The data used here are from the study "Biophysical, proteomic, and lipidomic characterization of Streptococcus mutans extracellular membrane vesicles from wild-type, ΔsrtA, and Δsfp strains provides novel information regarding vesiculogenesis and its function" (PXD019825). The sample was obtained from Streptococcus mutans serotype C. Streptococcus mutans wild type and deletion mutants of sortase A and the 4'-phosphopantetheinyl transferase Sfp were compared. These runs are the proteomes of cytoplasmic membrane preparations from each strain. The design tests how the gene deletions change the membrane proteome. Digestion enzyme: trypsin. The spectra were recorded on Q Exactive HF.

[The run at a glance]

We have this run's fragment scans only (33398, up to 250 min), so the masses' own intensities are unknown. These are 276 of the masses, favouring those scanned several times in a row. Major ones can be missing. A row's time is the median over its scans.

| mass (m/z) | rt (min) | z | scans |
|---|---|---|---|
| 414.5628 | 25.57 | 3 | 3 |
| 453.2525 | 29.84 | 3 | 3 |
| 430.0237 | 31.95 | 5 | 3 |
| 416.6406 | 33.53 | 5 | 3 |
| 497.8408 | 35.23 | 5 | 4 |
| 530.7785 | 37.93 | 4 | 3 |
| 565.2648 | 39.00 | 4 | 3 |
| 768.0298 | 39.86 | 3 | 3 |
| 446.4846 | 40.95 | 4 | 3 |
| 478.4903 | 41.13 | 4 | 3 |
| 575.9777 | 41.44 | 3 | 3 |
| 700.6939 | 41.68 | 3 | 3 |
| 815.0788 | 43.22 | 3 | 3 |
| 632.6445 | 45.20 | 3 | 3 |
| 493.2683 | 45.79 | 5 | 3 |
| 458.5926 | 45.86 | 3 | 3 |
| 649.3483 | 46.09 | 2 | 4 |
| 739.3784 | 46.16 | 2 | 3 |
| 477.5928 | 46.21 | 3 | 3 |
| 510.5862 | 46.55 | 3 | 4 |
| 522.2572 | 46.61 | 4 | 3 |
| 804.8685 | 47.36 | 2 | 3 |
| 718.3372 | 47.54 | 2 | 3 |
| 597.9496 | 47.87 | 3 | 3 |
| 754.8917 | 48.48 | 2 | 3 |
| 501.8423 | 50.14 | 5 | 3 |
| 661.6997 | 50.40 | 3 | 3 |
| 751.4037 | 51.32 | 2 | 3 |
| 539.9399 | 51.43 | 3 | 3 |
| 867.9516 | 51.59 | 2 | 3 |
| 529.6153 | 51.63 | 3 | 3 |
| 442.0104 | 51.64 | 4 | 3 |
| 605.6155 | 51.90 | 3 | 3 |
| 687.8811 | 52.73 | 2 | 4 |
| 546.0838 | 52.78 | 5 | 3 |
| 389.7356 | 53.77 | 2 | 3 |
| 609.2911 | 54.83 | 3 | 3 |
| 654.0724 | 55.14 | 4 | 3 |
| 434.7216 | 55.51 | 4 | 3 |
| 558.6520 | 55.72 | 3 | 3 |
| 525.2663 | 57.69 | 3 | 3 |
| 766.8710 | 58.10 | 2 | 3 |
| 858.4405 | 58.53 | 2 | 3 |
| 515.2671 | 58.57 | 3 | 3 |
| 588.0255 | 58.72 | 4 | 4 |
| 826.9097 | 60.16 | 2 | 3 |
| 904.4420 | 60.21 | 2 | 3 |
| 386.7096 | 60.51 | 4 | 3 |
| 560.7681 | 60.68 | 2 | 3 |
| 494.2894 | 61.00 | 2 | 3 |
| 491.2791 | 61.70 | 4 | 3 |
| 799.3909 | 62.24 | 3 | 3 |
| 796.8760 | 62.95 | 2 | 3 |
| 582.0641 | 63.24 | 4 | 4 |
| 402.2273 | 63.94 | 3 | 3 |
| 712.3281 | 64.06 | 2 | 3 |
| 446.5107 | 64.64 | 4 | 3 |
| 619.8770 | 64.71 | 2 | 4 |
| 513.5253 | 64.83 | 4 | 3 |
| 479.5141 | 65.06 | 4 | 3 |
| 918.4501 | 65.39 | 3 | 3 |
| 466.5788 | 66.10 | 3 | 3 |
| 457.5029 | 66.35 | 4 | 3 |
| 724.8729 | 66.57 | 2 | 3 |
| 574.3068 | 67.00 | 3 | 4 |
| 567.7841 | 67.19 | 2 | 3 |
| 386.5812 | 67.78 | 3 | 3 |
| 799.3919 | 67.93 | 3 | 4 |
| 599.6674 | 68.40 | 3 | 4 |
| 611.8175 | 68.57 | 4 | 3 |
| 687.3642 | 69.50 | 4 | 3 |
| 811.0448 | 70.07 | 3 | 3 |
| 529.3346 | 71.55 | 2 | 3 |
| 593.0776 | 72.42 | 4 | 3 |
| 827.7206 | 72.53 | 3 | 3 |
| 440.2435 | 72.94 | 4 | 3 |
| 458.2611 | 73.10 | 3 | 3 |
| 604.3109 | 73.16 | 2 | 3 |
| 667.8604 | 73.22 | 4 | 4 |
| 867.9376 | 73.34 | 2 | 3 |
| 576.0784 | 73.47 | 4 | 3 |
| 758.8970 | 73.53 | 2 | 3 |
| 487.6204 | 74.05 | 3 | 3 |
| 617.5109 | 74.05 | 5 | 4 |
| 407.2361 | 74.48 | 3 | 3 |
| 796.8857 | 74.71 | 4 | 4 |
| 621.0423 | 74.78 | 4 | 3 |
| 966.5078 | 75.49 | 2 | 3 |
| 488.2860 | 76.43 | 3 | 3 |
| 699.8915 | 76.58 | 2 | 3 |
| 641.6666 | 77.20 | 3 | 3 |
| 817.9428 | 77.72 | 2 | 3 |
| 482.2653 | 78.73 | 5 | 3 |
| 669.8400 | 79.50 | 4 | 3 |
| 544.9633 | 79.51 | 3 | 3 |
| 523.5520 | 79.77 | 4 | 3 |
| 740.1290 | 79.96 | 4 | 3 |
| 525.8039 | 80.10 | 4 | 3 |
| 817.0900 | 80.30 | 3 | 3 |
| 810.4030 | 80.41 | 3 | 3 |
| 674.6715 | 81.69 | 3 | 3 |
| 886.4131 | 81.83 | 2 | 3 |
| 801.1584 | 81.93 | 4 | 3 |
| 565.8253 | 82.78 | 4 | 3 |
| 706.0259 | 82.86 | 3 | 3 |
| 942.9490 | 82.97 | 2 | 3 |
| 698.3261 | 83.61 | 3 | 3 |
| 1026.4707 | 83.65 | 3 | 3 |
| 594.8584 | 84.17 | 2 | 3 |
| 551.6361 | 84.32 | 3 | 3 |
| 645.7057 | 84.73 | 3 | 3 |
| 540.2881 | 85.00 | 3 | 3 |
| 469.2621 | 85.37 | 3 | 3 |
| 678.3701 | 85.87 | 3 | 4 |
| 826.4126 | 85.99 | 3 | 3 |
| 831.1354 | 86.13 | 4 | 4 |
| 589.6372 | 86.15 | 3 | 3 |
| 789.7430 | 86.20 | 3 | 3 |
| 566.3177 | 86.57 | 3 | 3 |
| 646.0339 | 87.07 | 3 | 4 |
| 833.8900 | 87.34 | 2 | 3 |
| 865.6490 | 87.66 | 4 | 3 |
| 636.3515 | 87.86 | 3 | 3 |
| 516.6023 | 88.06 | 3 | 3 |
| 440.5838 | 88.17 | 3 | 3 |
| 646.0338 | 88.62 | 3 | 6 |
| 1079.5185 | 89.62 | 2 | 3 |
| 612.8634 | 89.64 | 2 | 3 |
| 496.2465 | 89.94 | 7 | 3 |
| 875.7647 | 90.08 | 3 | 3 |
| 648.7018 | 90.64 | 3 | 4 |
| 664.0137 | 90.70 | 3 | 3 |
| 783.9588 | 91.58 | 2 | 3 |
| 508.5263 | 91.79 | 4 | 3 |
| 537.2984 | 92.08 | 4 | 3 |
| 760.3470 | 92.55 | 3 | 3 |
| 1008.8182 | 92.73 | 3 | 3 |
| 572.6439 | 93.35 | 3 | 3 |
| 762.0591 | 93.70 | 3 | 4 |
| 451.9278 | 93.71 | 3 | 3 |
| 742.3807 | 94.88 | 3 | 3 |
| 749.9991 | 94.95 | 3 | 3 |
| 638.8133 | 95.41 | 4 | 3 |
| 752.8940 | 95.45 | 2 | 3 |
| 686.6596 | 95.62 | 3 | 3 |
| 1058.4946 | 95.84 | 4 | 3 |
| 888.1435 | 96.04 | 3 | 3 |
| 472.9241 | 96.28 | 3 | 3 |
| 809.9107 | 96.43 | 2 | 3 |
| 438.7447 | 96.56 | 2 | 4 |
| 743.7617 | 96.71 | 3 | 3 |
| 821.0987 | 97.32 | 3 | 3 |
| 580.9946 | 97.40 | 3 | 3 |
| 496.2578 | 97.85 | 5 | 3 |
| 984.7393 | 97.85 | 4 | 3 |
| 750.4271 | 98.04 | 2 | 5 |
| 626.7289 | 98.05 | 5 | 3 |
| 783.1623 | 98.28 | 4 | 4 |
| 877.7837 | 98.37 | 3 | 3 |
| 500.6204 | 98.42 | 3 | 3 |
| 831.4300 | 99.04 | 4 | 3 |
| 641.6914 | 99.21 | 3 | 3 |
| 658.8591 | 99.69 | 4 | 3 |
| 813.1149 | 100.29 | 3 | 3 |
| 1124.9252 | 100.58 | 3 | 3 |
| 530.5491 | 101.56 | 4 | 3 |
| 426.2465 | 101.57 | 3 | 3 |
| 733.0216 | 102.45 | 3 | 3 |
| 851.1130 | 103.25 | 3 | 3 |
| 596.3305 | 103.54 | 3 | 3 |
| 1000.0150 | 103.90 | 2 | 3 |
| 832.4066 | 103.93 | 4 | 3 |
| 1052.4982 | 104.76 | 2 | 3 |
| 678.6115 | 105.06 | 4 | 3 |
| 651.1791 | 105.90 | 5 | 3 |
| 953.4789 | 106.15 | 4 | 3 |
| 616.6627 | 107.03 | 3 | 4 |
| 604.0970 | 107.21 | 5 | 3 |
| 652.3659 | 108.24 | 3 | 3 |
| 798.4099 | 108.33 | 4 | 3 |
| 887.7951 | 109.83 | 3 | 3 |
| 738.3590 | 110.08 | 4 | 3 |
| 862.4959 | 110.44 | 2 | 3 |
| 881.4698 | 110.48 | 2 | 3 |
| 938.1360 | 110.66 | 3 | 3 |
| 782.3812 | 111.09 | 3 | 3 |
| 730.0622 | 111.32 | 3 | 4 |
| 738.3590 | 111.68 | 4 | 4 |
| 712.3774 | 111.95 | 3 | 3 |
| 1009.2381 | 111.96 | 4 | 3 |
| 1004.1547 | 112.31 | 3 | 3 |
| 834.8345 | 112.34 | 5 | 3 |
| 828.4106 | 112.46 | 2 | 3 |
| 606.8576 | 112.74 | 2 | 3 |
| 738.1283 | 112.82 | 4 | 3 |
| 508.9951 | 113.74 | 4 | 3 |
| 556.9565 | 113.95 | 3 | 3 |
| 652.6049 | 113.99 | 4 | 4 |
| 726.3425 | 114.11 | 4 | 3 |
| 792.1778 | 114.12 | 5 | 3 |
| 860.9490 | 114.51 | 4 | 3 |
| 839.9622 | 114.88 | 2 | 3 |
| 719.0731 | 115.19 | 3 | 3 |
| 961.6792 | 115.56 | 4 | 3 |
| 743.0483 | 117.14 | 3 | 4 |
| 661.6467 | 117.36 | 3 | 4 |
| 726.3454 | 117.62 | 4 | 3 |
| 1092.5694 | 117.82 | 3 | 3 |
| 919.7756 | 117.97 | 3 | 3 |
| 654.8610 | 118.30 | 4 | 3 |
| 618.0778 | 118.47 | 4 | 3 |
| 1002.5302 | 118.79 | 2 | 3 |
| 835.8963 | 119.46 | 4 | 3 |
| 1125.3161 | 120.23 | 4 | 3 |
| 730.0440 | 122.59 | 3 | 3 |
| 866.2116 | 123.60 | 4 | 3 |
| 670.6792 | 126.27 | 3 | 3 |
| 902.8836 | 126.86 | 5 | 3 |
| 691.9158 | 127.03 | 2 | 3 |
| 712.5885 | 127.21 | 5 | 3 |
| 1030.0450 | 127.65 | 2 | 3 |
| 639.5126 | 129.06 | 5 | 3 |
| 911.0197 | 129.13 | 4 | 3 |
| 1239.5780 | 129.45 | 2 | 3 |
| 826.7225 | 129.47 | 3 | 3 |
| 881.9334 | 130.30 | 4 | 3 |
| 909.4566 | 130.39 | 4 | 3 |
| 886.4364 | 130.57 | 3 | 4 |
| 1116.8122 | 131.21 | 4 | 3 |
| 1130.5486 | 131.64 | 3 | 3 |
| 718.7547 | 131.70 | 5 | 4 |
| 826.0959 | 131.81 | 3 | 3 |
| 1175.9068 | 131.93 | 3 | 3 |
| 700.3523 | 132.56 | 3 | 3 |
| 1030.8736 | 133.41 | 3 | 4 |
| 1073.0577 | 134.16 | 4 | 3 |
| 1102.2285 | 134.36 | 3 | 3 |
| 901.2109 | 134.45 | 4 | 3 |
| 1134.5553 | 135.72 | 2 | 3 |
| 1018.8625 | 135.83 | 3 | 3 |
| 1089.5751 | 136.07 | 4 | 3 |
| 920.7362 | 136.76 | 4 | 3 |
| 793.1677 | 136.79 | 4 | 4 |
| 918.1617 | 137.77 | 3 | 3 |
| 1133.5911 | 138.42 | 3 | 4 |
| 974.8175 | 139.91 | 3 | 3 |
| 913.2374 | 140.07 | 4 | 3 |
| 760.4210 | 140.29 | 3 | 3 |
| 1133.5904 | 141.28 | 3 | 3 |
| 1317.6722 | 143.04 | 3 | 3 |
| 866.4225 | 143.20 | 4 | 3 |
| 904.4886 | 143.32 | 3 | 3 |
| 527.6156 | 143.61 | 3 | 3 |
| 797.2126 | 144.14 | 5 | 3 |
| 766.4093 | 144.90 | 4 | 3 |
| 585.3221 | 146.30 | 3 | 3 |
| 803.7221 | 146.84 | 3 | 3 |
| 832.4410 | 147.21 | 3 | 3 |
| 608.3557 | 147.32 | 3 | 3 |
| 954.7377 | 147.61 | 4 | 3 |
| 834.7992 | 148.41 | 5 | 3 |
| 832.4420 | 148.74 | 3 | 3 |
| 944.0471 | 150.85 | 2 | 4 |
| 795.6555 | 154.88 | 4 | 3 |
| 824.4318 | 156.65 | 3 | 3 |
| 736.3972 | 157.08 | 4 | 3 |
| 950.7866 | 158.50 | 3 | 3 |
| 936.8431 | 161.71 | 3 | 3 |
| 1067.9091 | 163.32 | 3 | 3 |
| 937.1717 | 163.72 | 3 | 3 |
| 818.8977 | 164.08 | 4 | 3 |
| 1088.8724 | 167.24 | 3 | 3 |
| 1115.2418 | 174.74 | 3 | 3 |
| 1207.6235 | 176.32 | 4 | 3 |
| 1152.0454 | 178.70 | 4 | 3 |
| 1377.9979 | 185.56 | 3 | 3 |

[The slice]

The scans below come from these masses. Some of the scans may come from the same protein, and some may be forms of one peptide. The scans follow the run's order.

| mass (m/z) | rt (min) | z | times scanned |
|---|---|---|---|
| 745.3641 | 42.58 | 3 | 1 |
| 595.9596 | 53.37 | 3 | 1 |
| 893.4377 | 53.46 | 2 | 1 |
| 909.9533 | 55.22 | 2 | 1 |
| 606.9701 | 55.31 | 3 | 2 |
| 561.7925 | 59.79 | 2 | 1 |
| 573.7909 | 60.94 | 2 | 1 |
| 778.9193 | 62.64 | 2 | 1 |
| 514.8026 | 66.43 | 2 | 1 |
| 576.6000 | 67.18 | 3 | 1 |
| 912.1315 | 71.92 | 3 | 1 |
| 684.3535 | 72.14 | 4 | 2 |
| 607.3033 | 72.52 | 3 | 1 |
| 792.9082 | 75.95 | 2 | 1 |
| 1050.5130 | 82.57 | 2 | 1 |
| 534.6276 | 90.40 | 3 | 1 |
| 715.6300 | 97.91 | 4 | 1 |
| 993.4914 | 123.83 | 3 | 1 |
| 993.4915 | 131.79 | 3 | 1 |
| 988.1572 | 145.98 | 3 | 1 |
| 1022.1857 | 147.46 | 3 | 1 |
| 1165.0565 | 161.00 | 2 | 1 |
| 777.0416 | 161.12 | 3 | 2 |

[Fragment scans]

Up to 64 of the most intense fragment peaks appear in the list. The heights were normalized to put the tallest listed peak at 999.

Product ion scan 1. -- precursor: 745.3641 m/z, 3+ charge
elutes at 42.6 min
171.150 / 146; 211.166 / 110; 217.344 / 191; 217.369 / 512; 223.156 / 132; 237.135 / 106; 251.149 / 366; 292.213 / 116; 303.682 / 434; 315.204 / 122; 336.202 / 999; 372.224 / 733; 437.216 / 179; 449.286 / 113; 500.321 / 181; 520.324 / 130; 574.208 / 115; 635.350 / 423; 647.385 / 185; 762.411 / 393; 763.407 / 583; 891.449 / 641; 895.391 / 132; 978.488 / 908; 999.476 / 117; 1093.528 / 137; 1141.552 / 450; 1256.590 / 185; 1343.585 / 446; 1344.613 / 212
Potential peptides: {"VVHLADQQSDYSEDFKGPAK": "almost certain, 99%"}
Protein: Glycine--tRNA ligase beta subunit (glyS, Q8CWY5)
Ions assigned: 336.202: b3, 978.488: b9, 372.224: y4, 891.449: y8, 763.407: b7, 1141.552: y10, 635.350: b6, 762.411: y7, 251.149: int HL, 647.385: y6, 1256.590: b11, 500.321: y5, 437.216: int HLAD, 171.150: a2, 1093.528: b10, 223.156: int HL-CO, 520.324: b5, 315.204: y3, 449.286: b4, 237.135: int VH

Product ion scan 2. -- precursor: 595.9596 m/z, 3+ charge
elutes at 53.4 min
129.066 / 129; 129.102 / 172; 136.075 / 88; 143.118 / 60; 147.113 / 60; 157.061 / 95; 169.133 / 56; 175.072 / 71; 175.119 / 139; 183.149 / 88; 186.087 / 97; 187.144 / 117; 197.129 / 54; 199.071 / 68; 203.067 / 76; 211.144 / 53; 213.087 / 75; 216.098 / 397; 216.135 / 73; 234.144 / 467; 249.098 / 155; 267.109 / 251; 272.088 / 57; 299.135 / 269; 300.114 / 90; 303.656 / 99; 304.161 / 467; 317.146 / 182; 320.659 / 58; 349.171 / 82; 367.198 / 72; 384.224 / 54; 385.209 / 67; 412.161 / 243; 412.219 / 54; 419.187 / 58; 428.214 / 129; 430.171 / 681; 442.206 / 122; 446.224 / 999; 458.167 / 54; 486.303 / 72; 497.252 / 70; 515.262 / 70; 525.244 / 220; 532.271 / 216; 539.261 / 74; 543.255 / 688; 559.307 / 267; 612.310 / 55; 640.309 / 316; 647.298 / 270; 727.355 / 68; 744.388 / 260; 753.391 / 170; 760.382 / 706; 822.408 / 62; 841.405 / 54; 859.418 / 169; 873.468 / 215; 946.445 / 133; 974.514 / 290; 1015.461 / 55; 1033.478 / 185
Potential peptides: {"EHYLPISSDGQLPDSK": "almost certain, 99%"}
Protein: Glycine--tRNA ligase beta subunit (glyS, Q8CWY5)
Ions assigned: 446.224: y4, 760.382: y14 2+, 543.255: b4, 430.171: b3, 234.144: y2, 640.309: b5, 559.307: y5, 744.388: y7, 267.109: b2, 412.161: b3-H2O, 525.244: b4-H2O, 1033.478: y10, 129.102: y1-H2O, 753.391: b6, 859.418: y8, 249.098: b2-H2O, 946.445: y9, 428.214: y4-H2O, 186.087: int GQ, 157.061: int SS-H2O, 136.075: immonium Y, 183.149: int LP-CO, 349.171: y3, 203.067: int SD, 213.087: int PD, 216.135: y2-H2O, 175.072: int SS, 515.262: a4, 727.355: y7-NH3, 385.209: int PISS, 822.408: b7-H2O, 147.113: y1, 320.659: b5 2+, 1015.461: y10-H2O, 612.310: a5, 841.405: y8-H2O, 211.144: int LP
Another precursor seems to contribute: TNTILDIDER [z=2] - 175.119: y1, 216.098: b2, 304.161: y2, 317.146: b3, 419.187: y3, 532.271: y4, 647.298: y5, 873.468: y7, 974.514: y8

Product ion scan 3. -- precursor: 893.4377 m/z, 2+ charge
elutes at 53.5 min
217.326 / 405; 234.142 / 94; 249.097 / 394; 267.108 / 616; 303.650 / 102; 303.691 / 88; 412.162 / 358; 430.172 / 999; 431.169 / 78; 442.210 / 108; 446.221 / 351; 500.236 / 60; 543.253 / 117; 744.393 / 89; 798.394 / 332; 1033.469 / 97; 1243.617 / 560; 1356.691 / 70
The same neutral mass as scan 2, at another charge and at about the same time. Recurring here: that scan's b2, b3, b4, y2, y4, y7 and y10.
Potential peptides: {"EHYLPISSDGQLPDSK": "highly likely, 90%"}
Protein: Glycine--tRNA ligase beta subunit (glyS, Q8CWY5)
Ions assigned: 430.172: b3, 267.108: b2, 1243.617: y12, 249.097: b2-H2O, 412.162: b3-H2O, 446.221: y4, 543.253: b4, 1033.469: y10, 234.142: y2, 744.393: y7, 1356.691: y13, 500.236: int PISSD

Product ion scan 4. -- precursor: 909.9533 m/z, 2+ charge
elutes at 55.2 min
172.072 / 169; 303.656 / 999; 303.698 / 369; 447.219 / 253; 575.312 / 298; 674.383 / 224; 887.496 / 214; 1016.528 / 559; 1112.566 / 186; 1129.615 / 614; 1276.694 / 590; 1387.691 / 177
Potential peptides: {"NGNEQFIENVVKGNEK": "almost certain, 99%"}
Protein: Glycine--tRNA ligase beta subunit (glyS, Q8CWY5)
Ions assigned: 1129.615: y10, 1276.694: y11, 1016.528: y9, 575.312: y5, 447.219: y4, 674.383: y6, 887.496: y8, 172.072: b2

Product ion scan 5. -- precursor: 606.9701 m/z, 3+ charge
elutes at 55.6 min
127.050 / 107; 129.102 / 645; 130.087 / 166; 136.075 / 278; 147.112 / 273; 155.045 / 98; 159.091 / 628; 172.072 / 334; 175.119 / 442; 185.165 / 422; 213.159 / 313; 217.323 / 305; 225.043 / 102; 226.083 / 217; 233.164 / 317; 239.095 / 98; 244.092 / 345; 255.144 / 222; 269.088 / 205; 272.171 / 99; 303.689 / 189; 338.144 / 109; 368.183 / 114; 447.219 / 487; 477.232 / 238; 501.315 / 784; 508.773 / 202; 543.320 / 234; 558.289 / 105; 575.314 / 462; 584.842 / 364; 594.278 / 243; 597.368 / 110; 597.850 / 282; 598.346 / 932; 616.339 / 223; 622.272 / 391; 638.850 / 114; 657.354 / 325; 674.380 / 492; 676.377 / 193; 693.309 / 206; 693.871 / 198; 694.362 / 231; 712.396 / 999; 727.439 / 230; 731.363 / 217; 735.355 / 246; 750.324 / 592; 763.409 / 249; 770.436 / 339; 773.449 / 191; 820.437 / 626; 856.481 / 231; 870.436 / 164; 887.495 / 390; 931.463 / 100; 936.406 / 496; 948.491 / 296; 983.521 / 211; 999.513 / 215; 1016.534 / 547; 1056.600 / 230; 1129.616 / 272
Same neutral mass as scan 4, in a different charge state and at about the same time. Shared peaks include scan 4's b2, y4, y5, y6, y8, y9 and y10.
Potential peptides: {"NGNEQFIENVVKGNEK": "almost certain, 99%"}
Protein: Glycine--tRNA ligase beta subunit (glyS, Q8CWY5)
Ions assigned: 129.102: y1-H2O, 1016.534: y9, 674.380: y6, 447.219: y4, 575.314: y5, 887.495: y8, 172.072: b2, 657.354: y6-NH3, 147.112: y1, 1129.616: y10, 694.362: y12-NH3 2+, 999.513: y9-NH3, 269.088: b3-NH3, 508.773: y9 2+, 693.871: y12-H2O 2+, 773.449: y7, 130.087: y1-NH3, 638.850: y11 2+, 558.289: y5-NH3, 155.045: b2-NH3

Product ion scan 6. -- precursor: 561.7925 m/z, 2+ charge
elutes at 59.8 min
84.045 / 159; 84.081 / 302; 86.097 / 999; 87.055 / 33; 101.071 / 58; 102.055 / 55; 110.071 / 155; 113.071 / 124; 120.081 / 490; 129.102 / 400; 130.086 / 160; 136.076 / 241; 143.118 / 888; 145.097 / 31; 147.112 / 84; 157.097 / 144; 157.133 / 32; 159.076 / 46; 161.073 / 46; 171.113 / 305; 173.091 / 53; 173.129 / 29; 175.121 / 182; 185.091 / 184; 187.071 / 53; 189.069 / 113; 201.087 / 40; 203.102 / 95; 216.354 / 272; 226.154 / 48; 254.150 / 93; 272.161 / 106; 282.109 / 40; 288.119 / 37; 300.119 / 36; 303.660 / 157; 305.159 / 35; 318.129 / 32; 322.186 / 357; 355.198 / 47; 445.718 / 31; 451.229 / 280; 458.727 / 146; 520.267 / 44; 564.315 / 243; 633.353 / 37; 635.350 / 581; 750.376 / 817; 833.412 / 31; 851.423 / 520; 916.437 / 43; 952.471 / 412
Potential peptides: {"GLTTDAIEFR": "almost certain, 99%"}
Protein: Glycine--tRNA ligase beta subunit (glyS, Q8CWY5)
Ions assigned: 86.097: immonium L/I, 143.118: a2, 750.376: y6, 635.350: y5, 851.423: y7, 120.081: immonium F, 952.471: y8, 322.186: y2, 171.113: b2, 451.229: y3, 564.315: y4, 185.091: int TT-H2O, 175.121: y1, 84.045: immonium E-H2O, 272.161: b3, 203.102: int TT, 254.150: b3-H2O, 102.055: immonium E, 187.071: int DA, 355.198: b4-H2O, 159.076: int DA-CO, 288.119: int TDA, 300.119: int TTD-H2O, 305.159: y2-NH3, 318.129: int TTD, 833.412: y7-H2O

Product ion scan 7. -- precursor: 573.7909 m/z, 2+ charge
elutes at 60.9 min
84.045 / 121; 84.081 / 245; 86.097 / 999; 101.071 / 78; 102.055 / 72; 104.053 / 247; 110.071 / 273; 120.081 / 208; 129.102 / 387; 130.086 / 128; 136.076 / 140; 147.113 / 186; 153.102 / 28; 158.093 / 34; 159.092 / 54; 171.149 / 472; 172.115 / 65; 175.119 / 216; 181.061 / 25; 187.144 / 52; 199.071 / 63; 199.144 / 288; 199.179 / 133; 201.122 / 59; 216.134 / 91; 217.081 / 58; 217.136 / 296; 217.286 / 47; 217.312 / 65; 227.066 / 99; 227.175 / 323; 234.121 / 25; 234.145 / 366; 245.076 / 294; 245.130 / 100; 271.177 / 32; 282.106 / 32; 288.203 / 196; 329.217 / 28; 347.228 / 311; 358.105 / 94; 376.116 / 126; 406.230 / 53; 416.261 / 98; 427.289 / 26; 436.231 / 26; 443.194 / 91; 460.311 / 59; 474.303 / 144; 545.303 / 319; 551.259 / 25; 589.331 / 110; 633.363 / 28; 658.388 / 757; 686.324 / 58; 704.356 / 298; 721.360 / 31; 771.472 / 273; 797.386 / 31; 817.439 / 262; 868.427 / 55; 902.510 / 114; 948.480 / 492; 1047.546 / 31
Potential peptides: {"EDMIIEQIR": "highly likely, 90%"}
Protein: Glycine--tRNA ligase beta subunit (glyS, Q8CWY5)
Ions assigned: 86.097: immonium L/I, 658.388: y5, 545.303: y4, 245.076: b2, 771.472: y6, 104.053: immonium M, 175.119: y1, 288.203: y2, 376.116: b3, 84.045: immonium E-H2O, 902.510: y7, 227.066: b2-H2O, 416.261: y3, 358.105: b3-H2O, 101.071: immonium Q, 102.055: a1, 217.081: a2, 158.093: y1-NH3, 271.177: y2-NH3
Another precursor seems to contribute: VVMIDDSIVR [z=2] - 199.144: b2, 474.303: y4, 589.331: y5, 704.356: y6, 817.439: y7, 948.480: y8, 1047.546: y9

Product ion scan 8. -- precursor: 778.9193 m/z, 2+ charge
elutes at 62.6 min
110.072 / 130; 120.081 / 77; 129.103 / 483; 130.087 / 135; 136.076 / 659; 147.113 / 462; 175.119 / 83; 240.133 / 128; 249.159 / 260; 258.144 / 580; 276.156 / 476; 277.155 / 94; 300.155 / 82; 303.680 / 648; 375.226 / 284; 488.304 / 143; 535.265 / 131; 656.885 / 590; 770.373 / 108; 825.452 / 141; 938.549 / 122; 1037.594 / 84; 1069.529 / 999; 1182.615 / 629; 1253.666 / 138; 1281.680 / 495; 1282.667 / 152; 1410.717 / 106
Potential peptides: {"EDQRLQIADLVEK": "almost certain, 99%"}
Protein: Glycine--tRNA ligase beta subunit (glyS, Q8CWY5)
Ions assigned: 1069.529: b9, 1182.615: b10, 656.885: y11 2+, 258.144: y2-H2O, 1281.680: b11, 129.103: y1-H2O, 276.156: y2, 147.113: y1, 375.226: y3, 488.304: y4, 130.087: y1-NH3, 535.265: b9 2+, 770.373: b6, 1410.717: b12, 300.155: int IAD

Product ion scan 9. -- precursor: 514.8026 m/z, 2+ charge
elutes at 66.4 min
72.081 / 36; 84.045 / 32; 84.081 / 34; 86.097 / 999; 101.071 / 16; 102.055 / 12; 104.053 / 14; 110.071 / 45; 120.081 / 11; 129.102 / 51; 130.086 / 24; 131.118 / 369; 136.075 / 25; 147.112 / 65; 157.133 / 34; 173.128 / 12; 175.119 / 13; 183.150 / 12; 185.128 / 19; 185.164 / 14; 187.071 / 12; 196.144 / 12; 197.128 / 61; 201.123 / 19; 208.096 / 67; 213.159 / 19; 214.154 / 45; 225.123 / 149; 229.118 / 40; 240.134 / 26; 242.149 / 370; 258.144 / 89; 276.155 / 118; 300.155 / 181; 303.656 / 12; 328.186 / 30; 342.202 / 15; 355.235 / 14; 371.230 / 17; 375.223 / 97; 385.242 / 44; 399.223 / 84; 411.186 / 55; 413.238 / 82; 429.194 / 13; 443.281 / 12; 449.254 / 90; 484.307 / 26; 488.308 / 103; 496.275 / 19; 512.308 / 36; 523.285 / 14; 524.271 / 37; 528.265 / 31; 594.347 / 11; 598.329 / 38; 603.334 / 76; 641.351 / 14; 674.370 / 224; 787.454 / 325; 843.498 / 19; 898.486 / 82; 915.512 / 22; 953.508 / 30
Compared with scan 8, the neutral mass is about 528.23 Da lighter. Shared peaks include scan 8's y1, y2, y3 and y4.
Potential peptides: {"LQIADLVEK": "almost certain, 99%"}
Protein: Glycine--tRNA ligase beta subunit (glyS, Q8CWY5)
Ions assigned: 86.097: immonium L/I, 242.149: b2, 787.454: y7, 674.370: y6, 300.155: int IAD, 225.123: b2-NH3, 276.155: y2, 488.308: y4, 375.223: y3, 449.254: y8-H2O 2+, 258.144: y2-H2O, 399.223: int ADLV, 413.238: int IADL, 898.486: y8-NH3, 603.334: y5, 147.112: y1, 129.102: y1-H2O, 214.154: a2, 229.118: int DL, 524.271: b5-NH3, 72.081: immonium V, 84.081: immonium K-NH3, 157.133: int IA-CO, 84.045: immonium E-H2O, 328.186: int DLV, 130.086: y1-NH3, 915.512: y8, 185.128: int IA, 201.123: int DL-CO, 213.159: int LV, 101.071: immonium Q, 342.202: int LVE, 185.164: int LV-CO, 355.235: b3, 523.285: b5-H2O, 102.055: immonium E, 187.071: int AD

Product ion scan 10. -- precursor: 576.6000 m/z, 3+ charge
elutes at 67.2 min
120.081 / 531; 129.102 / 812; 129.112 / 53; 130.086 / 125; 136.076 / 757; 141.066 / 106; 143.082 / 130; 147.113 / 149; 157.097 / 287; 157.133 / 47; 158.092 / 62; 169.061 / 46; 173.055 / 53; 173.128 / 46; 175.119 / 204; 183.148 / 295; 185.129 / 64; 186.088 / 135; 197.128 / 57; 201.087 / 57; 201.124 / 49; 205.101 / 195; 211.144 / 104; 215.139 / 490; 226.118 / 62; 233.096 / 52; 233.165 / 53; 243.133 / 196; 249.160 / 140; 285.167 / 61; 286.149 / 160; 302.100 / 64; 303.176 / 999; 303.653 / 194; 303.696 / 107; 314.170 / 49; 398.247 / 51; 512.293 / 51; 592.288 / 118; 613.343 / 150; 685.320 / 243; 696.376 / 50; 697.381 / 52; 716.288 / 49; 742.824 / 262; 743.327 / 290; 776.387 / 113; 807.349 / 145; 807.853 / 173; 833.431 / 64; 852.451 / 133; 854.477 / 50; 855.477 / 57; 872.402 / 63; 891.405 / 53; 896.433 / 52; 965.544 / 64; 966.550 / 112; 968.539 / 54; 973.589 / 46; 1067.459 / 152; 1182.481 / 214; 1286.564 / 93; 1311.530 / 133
Potential peptides: {"LEDGEFFWREDQR as its M+1 isotope": "almost certain, 99%"}
Protein: Glycine--tRNA ligase beta subunit (glyS, Q8CWY5)
Ions assigned: 303.176: y2, 120.081: immonium F, 215.139: a2, 743.327: y11 2+ isotope, 742.824: y11 2+, 685.320: y10 2+, 175.119: y1, 243.133: b2, 807.853: y12 2+ isotope, 286.149: y2-NH3, 807.349: y12 2+, 592.288: y8 2+, 302.100: int EDG, 872.402: y6-NH3, 158.092: y1-NH3, 285.167: y2-H2O, 129.112: immonium R

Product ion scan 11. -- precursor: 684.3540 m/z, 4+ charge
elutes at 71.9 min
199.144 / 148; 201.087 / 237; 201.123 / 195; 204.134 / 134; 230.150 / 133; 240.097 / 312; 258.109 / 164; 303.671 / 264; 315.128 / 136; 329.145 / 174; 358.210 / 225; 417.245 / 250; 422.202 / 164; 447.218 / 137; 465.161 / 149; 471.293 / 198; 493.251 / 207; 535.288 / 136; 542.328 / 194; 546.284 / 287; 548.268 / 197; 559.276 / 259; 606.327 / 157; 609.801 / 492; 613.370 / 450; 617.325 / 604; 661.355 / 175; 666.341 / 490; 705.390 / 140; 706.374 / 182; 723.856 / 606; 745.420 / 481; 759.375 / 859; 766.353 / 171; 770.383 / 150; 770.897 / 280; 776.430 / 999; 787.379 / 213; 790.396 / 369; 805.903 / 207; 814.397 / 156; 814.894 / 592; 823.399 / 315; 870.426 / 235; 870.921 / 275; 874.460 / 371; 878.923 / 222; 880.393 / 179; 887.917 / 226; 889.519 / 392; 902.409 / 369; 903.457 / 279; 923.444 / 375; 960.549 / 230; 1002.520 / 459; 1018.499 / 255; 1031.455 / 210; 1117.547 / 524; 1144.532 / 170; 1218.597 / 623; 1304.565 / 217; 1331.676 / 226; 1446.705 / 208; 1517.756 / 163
Potential peptides: {"TKQIAAYLAEQADLTDQEKAEIER": "almost certain, 99%"}
Protein: Glycine--tRNA ligase beta subunit (glyS, Q8CWY5)
Ions assigned: 776.430: b7, 759.375: y13 2+, 1218.597: y10, 723.856: y12 2+, 617.325: y5, 814.894: y14-NH3 2+, 1117.547: y9, 609.801: y10 2+, 666.341: y11 2+, 745.420: y6, 1002.520: y8, 613.370: b6, 889.519: b8, 923.444: y16 2+, 874.460: y7, 823.399: y14 2+, 240.097: int EQ-H2O, 546.284: y4, 559.276: y9 2+, 417.245: y3, 201.087: int AE, 960.549: b9, 1331.676: y11, 887.917: y15 2+, 358.210: b3, 878.923: y15-H2O 2+, 1446.705: y12, 493.251: y8-NH3 2+, 471.293: b4, 542.328: b5, 329.145: int AEQ, 258.109: int EQ, 1517.756: y13, 814.397: y14-H2O 2+, 315.128: int QAD, 230.150: b2

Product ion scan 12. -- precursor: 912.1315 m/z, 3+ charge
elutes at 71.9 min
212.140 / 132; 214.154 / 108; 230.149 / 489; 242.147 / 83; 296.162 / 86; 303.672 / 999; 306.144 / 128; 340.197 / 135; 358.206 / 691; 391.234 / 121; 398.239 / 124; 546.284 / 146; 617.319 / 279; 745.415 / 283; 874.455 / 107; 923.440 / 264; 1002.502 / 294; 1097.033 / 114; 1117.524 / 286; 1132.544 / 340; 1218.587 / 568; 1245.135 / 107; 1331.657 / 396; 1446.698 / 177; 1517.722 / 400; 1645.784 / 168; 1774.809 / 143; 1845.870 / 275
Same neutral mass as scan 11, in a different charge state and at about the same time. The peaks in common include scan 11's y6, y7, y8, y9, y10, y11, y12 and y16 2+.
Potential peptides: {"TKQIAAYLAEQADLTDQEKAEIER": "almost certain, 99%"}
Protein: Glycine--tRNA ligase beta subunit (glyS, Q8CWY5)
Ions assigned: 358.206: b3, 1218.587: y10, 230.149: b2, 1517.722: y13, 1331.657: y11, 1132.544: y20 2+, 1002.502: y8, 1117.524: y9, 745.415: y6, 617.319: y5, 1845.870: y16, 923.440: y16 2+, 1446.698: y12, 1645.784: y14, 546.284: y4, 1774.809: y15, 340.197: b3-H2O, 212.140: b2-H2O, 306.144: int AAY, 1097.033: y19 2+, 214.154: int QI-CO, 874.455: y7, 242.147: int QI

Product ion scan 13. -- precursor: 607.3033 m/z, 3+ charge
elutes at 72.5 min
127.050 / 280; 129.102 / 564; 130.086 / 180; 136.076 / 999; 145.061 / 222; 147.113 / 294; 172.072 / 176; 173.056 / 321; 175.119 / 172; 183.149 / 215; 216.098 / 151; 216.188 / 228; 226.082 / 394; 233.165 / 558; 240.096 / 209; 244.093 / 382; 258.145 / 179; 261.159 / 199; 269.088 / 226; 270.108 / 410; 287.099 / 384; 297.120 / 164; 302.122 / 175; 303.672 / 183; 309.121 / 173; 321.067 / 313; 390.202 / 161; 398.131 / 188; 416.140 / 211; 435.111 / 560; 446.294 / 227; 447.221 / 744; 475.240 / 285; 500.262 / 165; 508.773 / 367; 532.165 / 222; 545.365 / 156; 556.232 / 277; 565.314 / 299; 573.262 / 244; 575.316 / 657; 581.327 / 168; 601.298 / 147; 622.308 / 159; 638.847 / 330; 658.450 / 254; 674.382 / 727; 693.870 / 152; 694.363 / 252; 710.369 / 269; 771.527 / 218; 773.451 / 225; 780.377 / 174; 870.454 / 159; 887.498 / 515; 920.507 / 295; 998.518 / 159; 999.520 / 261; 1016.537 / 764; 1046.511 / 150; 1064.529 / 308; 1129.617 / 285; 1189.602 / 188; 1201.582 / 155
Compared with scan 4, the neutral mass is about 1.00 Da heavier. Recurring here: scan 4's y4, y5, y6, y8, y9 and y10.
Potential peptides: {"N[Deamidated]GNEQFIENVVKGNEK": "more likely than not, 70%", "NGN[Deamidated]EQFIENVVKGNEK": "less likely, 10%", "NGNEQFIENVVKGNEK as its M+1 isotope": "less likely, 10%"}
Protein: Glycine--tRNA ligase beta subunit (glyS, Q8CWY5)
Ions assigned, assuming the first: 1016.537: y9, 447.221: y4, 674.382: y6, 575.316: y5, 129.102: y1-H2O, 233.165: int FI-CO, 887.498: y8, 226.082: int NE-H2O, 287.099: b3, 244.093: int NE, 508.773: y9 2+, 638.847: y11 2+, 173.056: b2, 565.314: y10 2+, 147.113: y1, 1129.617: y10, 999.520: y9-NH3, 694.363: y12-NH3 2+, 269.088: b3-H2O, 773.451: y7, 145.061: a2, 416.140: b4, 261.159: int FI, 398.131: b4-H2O, 130.086: y1-NH3, 258.145: y2-H2O, 172.072: int GN, 500.262: y9-NH3 2+, 390.202: y3, 998.518: y9-H2O, 693.870: y12-H2O 2+, 216.098: int NE-CO, 601.298: parent-H2O 3+

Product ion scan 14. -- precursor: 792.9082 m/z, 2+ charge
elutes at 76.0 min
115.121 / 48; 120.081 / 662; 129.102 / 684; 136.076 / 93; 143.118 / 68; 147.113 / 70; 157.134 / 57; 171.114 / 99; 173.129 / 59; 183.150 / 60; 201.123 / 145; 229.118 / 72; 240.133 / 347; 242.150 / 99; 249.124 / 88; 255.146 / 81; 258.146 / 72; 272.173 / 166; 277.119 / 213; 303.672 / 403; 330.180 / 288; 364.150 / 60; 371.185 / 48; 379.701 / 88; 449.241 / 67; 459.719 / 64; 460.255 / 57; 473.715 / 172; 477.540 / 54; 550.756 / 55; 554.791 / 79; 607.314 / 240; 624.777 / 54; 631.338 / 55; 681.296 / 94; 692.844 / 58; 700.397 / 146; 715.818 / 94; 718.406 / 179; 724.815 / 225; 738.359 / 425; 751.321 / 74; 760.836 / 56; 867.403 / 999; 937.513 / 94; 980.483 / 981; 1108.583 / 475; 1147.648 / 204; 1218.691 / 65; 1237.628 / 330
Potential peptides: {"LSFEKIEMFSTPR": "almost certain, 99%"}
Protein: Glycine--tRNA ligase beta subunit (glyS, Q8CWY5)
Ions assigned: 867.403: y7, 980.483: y8, 120.081: immonium F, 1108.583: y9, 738.359: y6, 240.133: int EK-H2O, 1237.628: y10, 330.180: b3-H2O, 607.314: y5, 277.119: int FE, 718.406: b6, 272.173: y2, 700.397: b6-H2O, 201.123: b2, 249.124: int FE-CO, 255.146: y2-NH3, 554.791: y9 2+, 258.146: int EK, 364.150: int SFE, 173.129: a2, 692.844: y11 2+, 460.255: y4

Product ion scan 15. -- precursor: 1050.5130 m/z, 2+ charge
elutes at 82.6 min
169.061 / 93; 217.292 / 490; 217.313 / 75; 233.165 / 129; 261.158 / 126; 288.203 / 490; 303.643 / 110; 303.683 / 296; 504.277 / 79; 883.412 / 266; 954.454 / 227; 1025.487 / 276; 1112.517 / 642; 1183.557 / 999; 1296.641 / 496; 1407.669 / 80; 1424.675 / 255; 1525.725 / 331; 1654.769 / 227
Potential peptides: {"FLGQETQIASAASYETDLR": "almost certain, 99%"}
Protein: Glycine--tRNA ligase beta subunit (glyS, Q8CWY5)
Ions assigned: 1183.557: y11, 1112.517: y10, 1296.641: y12, 288.203: y2, 1525.725: y14, 1025.487: y9, 883.412: y7, 954.454: y8, 1654.769: y15, 233.165: a2, 261.158: b2, 1407.669: y13-NH3, 504.277: y4

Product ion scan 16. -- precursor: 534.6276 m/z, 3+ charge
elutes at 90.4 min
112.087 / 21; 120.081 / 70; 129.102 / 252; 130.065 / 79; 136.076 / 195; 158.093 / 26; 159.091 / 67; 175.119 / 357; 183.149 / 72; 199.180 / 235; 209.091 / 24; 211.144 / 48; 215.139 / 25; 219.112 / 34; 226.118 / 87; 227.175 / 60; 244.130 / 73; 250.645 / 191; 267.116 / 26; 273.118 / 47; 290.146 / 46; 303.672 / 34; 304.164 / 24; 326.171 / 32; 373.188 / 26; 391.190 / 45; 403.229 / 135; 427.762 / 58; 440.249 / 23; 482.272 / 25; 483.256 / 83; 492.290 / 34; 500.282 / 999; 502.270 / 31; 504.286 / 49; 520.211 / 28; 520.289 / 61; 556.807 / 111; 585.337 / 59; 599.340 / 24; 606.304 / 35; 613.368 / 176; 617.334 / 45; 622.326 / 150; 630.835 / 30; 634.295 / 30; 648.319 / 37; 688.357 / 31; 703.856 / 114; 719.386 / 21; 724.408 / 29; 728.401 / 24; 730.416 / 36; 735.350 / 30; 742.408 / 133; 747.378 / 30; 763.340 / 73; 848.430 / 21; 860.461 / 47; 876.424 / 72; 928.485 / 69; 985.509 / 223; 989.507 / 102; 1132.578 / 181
Potential peptides: {"ILDKFGWEIPLDR": "almost certain, 99%"}
Protein: Glycine--tRNA ligase beta subunit (glyS, Q8CWY5)
Ions assigned: 500.282: y4, 175.119: y1, 199.180: a2, 985.509: y8, 250.645: y4 2+, 1132.578: y9, 613.368: y5, 622.326: y10-NH3 2+, 403.229: y3, 742.408: y6, 989.507: b8, 483.256: y4-NH3, 244.130: int DK, 183.149: int IP-CO, 120.081: immonium F, 928.485: y7, 159.091: immonium W, 227.175: b2, 211.144: int IP, 860.461: b7, 273.118: y2-NH3, 290.146: y2, 326.171: int PLD, 688.357: y11 2+, 630.835: y10 2+, 158.093: y1-NH3, 482.272: y4-H2O, 112.087: immonium R-NH3

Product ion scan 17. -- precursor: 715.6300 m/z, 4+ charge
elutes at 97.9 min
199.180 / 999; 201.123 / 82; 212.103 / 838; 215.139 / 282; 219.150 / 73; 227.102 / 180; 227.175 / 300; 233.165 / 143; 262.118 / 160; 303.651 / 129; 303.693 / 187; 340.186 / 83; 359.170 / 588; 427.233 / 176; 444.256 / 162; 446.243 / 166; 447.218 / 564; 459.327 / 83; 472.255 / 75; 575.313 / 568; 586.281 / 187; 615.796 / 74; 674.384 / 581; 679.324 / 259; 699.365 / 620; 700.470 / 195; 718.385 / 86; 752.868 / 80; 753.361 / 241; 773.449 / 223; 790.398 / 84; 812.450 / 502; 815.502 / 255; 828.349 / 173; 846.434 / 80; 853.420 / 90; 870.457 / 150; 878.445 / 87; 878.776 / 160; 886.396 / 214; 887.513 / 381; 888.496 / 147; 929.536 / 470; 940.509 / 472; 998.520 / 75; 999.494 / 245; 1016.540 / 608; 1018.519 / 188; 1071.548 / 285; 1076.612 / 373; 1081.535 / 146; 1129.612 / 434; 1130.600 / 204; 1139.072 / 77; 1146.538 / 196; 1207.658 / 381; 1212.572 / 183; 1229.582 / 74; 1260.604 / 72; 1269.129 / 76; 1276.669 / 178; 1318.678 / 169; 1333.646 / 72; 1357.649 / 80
Potential peptides: {"LLPNFISVRN[Deamidated]GNEQFIENVVKGNEK": "about even, 50%", "LLPNFISVRNGN[Deamidated]EQFIENVVKGNEK": "less likely, 25%", "LLPNFISVRNGNEQ[Deamidated]FIENVVKGNEK": "less likely, 10%"}
These differ only in where the modification sits.
Protein: Glycine--tRNA ligase beta subunit (glyS, Q8CWY5)
Ions assigned, assuming the first: 199.180: a2, 1016.540: y9, 359.170: int PNF, 674.384: y6, 575.313: y5, 447.218: y4, 1129.612: y10, 227.175: b2, 999.494: y9-NH3, 773.449: y7, 1276.669: y11, 444.256: y8 2+, 878.776: y23 3+ isotope, 870.457: y8-NH3, 1081.535: y19 2+, 878.445: y23 3+, 998.520: y9-H2O, 472.255: int LPNF

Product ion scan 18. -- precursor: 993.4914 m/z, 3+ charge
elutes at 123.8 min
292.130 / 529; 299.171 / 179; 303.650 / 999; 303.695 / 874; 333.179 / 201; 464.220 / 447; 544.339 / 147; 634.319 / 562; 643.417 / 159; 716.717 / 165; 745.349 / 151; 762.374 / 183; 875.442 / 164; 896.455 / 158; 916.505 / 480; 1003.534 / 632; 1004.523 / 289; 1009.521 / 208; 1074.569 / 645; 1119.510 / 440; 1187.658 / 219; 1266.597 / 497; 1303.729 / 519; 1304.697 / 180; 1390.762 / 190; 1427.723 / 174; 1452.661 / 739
Potential peptides: {"AASIYKFDLLTGM[Oxidation]VGEFDELQGIMGEK": "highly likely, 90%"}
Protein: Glycine--tRNA ligase beta subunit (glyS, Q8CWY5)
Ions assigned: 1452.661: y13, 634.319: y6, 1266.597: y11, 464.220: y4, 1004.523: y9, 1009.521: b9, 333.179: y3, 762.374: y7, 299.171: int LQG, 1427.723: b13, 896.455: b8, 745.349: y7-NH3
Another precursor seems to contribute: GAYVTYETDSDFNTILLASGSEVNLAVK [z=3] - 292.130: b3, 643.417: y6, 916.505: y9, 1003.534: y10, 1074.569: y11, 1187.658: y12

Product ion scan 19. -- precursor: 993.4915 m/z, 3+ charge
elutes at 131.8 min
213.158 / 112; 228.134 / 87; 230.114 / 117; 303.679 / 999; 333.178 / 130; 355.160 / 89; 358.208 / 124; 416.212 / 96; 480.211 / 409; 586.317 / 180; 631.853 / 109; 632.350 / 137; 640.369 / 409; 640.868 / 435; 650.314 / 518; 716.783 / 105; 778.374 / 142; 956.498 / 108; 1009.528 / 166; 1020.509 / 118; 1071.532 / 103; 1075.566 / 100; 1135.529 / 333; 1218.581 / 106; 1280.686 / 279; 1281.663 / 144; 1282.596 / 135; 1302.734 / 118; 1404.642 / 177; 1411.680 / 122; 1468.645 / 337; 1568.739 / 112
Potential peptides: {"AASIYKFDLLTGMVGEFDELQGIM[Oxidation]GEK": "highly likely, 90%"}
Protein: Glycine--tRNA ligase beta subunit (glyS, Q8CWY5)
Ions assigned: 650.314: y6, 480.211: y4, 1468.645: y13, 1135.529: y10, 1280.686: b12, 586.317: y6-CH4SO, 1009.528: b9, 778.374: y7, 632.350: b12-H2O 2+ isotope, 1282.596: y11, 333.178: y3, 1020.509: y9, 230.114: b3, 631.853: b12-H2O 2+, 956.498: y9-CH4SO, 1071.532: y10-CH4SO, 416.212: y4-CH4SO

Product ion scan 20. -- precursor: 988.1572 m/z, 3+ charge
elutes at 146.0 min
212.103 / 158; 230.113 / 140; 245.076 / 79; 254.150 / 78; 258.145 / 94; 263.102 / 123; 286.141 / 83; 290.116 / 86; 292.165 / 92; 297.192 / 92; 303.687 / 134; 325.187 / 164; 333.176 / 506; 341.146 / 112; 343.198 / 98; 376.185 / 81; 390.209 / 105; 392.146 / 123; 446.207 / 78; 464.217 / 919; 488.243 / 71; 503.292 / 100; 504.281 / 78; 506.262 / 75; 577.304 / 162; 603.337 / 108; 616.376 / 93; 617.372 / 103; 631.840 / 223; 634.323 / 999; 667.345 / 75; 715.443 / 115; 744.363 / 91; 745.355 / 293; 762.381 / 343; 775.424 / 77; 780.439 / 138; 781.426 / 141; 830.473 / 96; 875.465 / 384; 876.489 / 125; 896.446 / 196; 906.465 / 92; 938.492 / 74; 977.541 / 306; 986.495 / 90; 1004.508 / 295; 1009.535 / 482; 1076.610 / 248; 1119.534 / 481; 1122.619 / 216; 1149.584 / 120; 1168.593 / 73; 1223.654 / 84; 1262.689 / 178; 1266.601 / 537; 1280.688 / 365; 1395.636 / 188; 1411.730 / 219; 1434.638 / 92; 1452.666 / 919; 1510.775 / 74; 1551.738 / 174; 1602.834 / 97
Compared with scan 18, the neutral mass is about 16.00 Da lighter. Recurring here: scan 18's b9, y3, y4, y6, y7, y9, y11 and y13. Moved by the same mass: that scan's b13 to 1411.730.
Potential peptides: {"AASIYKFDLLTGMVGEFDELQGIMGEK": "almost certain, 99%"}
Protein: Glycine--tRNA ligase beta subunit (glyS, Q8CWY5)
Ions assigned: 634.323: y6, 1452.666: y13, 464.217: y4, 1266.601: y11, 333.176: y3, 1009.535: b9, 1119.534: y10, 875.465: y8, 1280.688: b12, 762.381: y7, 1004.508: y9, 745.355: y7-NH3, 631.840: b12-H2O 2+, 1411.730: b13, 1122.619: b10, 896.446: b8, 1395.636: y12, 1551.738: y14, 325.187: b4-H2O, 577.304: y5, 212.103: b3-H2O, 781.426: b7, 230.113: b3, 263.102: int FD, 392.146: int EFD, 603.337: b11-H2O 2+, 343.198: b4, 258.145: y2-H2O, 292.165: int YK, 744.363: y7-H2O, 986.495: y9-H2O, 290.116: int TGM, 286.141: int VGE, 245.076: int DE, 446.207: y4-H2O, 504.281: int KFDL, 506.262: b5
Another precursor seems to contribute: LFDQTGKEAGEVTLNDAIFGIEPNESVVFDVIISQR [z=4] - 376.185: b3, 390.209: y3, 503.292: y4, 616.376: y5, 715.443: y6, 830.473: y7, 977.541: y8, 1076.610: y9

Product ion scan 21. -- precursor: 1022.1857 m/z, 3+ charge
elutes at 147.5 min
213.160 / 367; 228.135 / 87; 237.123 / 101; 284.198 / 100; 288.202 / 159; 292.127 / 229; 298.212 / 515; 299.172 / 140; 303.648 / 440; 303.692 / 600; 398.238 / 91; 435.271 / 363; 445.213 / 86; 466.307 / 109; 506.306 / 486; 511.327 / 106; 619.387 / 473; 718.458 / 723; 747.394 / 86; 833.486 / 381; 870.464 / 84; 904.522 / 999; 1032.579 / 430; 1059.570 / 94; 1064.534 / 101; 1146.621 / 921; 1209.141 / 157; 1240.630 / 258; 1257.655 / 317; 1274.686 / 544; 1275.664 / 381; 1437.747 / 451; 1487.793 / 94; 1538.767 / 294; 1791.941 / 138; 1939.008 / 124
Potential peptides: {"LVANLYQFDFDSLTYQNQADVLAFIR": "almost certain, 99%"}
Protein: Glycine--tRNA ligase beta subunit (glyS, Q8CWY5)
Ions assigned: 904.522: y8, 1146.621: y10, 718.458: y6, 1274.686: y11, 506.306: y4, 619.387: y5, 1437.747: y12, 1032.579: y9, 833.486: y7, 213.160: b2, 435.271: y3, 1257.655: y11-NH3, 292.127: int YQ, 288.202: y2, 299.172: int ANL, 511.327: b5, 1064.534: b9, 284.198: b3, 398.238: b4, 228.135: int NL
Another precursor seems to contribute: AIIVADPGM[Oxidation]LQFGFVDTVLAQLSLRDEK [z=3] - 298.212: b3, 747.394: y6, 1059.570: y9, 1487.793: y13

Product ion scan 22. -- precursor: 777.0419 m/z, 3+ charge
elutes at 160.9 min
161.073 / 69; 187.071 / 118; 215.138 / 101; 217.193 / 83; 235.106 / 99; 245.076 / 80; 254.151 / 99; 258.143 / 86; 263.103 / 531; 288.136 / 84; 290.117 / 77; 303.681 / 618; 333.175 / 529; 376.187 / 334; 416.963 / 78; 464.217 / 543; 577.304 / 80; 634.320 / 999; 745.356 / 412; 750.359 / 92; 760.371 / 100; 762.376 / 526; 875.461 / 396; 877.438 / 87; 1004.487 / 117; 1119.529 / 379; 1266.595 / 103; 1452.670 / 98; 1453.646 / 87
Against scan 20, the neutral mass is about 633.35 Da lighter. Shared peaks include scan 20's y4, y5, y6, y7, y8, y10, y11 and y13. Shifted by that mass: scan 20's b8 to 263.103 (b2 here), b9 to 376.187 (b3 here).
Potential peptides: {"FDLLTGMVGEFDELQGIMGEK": "almost certain, 99%"}
Protein: Glycine--tRNA ligase beta subunit (glyS, Q8CWY5)
Ions assigned: 634.320: y6, 464.217: y4, 263.103: b2, 333.175: y3, 762.376: y7, 745.356: y7-NH3, 875.461: y8, 1119.529: y10, 376.187: b3, 187.071: int GE, 1266.595: y11, 215.138: int LT, 760.371: b7-H2O, 235.106: a2, 1452.670: y13, 877.438: b8, 258.143: y2-H2O, 288.136: int GMV, 577.304: y5, 245.076: int DE, 290.117: int TGM

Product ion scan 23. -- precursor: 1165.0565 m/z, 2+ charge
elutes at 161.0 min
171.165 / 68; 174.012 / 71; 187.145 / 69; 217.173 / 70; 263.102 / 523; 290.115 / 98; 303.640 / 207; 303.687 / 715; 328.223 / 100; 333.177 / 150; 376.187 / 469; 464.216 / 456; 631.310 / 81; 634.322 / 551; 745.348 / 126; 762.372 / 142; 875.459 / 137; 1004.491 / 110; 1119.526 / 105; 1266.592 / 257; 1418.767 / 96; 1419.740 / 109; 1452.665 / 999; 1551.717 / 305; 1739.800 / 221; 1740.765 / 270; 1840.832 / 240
The same neutral mass as scan 22, in a different charge state and at about the same time. Shared peaks include that scan's y3, y4, y6, y7, y8, y10, y11 and y13.
Potential peptides: {"FDLLTGMVGEFDELQGIMGEK": "almost certain, 99%"}
Protein: Glycine--tRNA ligase beta subunit (glyS, Q8CWY5)
Ions assigned: 1452.665: y13, 634.322: y6, 263.102: b2, 376.187: b3, 464.216: y4, 1551.717: y14, 1266.592: y11, 1840.832: y17, 1739.800: y16, 333.177: y3, 762.372: y7, 875.459: y8, 745.348: y7-NH3, 1004.491: y9, 1119.526: y10, 328.223: int LLT, 290.115: int TGM

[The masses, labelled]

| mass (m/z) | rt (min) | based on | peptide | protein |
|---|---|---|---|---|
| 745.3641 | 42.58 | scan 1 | VVHLADQQSDYSEDFKGPAK | glyS |
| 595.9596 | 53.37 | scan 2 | EHYLPISSDGQLPDSK | glyS |
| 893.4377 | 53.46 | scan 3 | EHYLPISSDGQLPDSK | glyS |
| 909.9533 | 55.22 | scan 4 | NGNEQFIENVVKGNEK | glyS |
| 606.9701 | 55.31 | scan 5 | NGNEQFIENVVKGNEK | glyS |
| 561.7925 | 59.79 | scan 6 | GLTTDAIEFR | glyS |
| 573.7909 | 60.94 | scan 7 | EDMIIEQIR | glyS |
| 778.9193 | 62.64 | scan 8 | EDQRLQIADLVEK | glyS |
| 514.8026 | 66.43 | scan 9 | LQIADLVEK | glyS |
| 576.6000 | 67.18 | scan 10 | LEDGEFFWREDQR as its M+1 isotope | glyS |
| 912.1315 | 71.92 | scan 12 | TKQIAAYLAEQADLTDQEKAEIER | glyS |
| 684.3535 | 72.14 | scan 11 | TKQIAAYLAEQADLTDQEKAEIER | glyS |
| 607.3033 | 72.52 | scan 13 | N[Deamidated]GNEQFIENVVKGNEK (modification uncertain) | glyS |
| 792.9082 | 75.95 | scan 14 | LSFEKIEMFSTPR | glyS |
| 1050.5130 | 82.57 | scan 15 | FLGQETQIASAASYETDLR | glyS |
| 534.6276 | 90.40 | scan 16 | ILDKFGWEIPLDR | glyS |
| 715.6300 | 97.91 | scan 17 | LLPNFISVRN[Deamidated]GNEQFIENVVKGNEK (site uncertain) | glyS |
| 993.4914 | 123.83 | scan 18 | AASIYKFDLLTGM[Oxidation]VGEFDELQGIMGEK | glyS |
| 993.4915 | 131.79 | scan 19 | AASIYKFDLLTGMVGEFDELQGIM[Oxidation]GEK | glyS |
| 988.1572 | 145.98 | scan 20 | AASIYKFDLLTGMVGEFDELQGIMGEK | glyS |
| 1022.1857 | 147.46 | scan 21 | LVANLYQFDFDSLTYQNQADVLAFIR | glyS |
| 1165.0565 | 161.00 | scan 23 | FDLLTGMVGEFDELQGIMGEK | glyS |
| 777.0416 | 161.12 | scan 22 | FDLLTGMVGEFDELQGIMGEK | glyS |

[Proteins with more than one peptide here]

- Scans 1, 2, 3, 4, 5, 6, 7, 8, 9, 10, 11, 12, 13, 14, 15, 16, 17, 18, 19, 20, 21, 22 and 23: 16 peptides of Glycine--tRNA ligase beta subunit (glyS, Q8CWY5). These scans cover residues 39-51, 57-76, 98-107, 189-207, 219-227, 293-317, 323-344, 364-414, 431-446 and 489-527 of its 679 residues.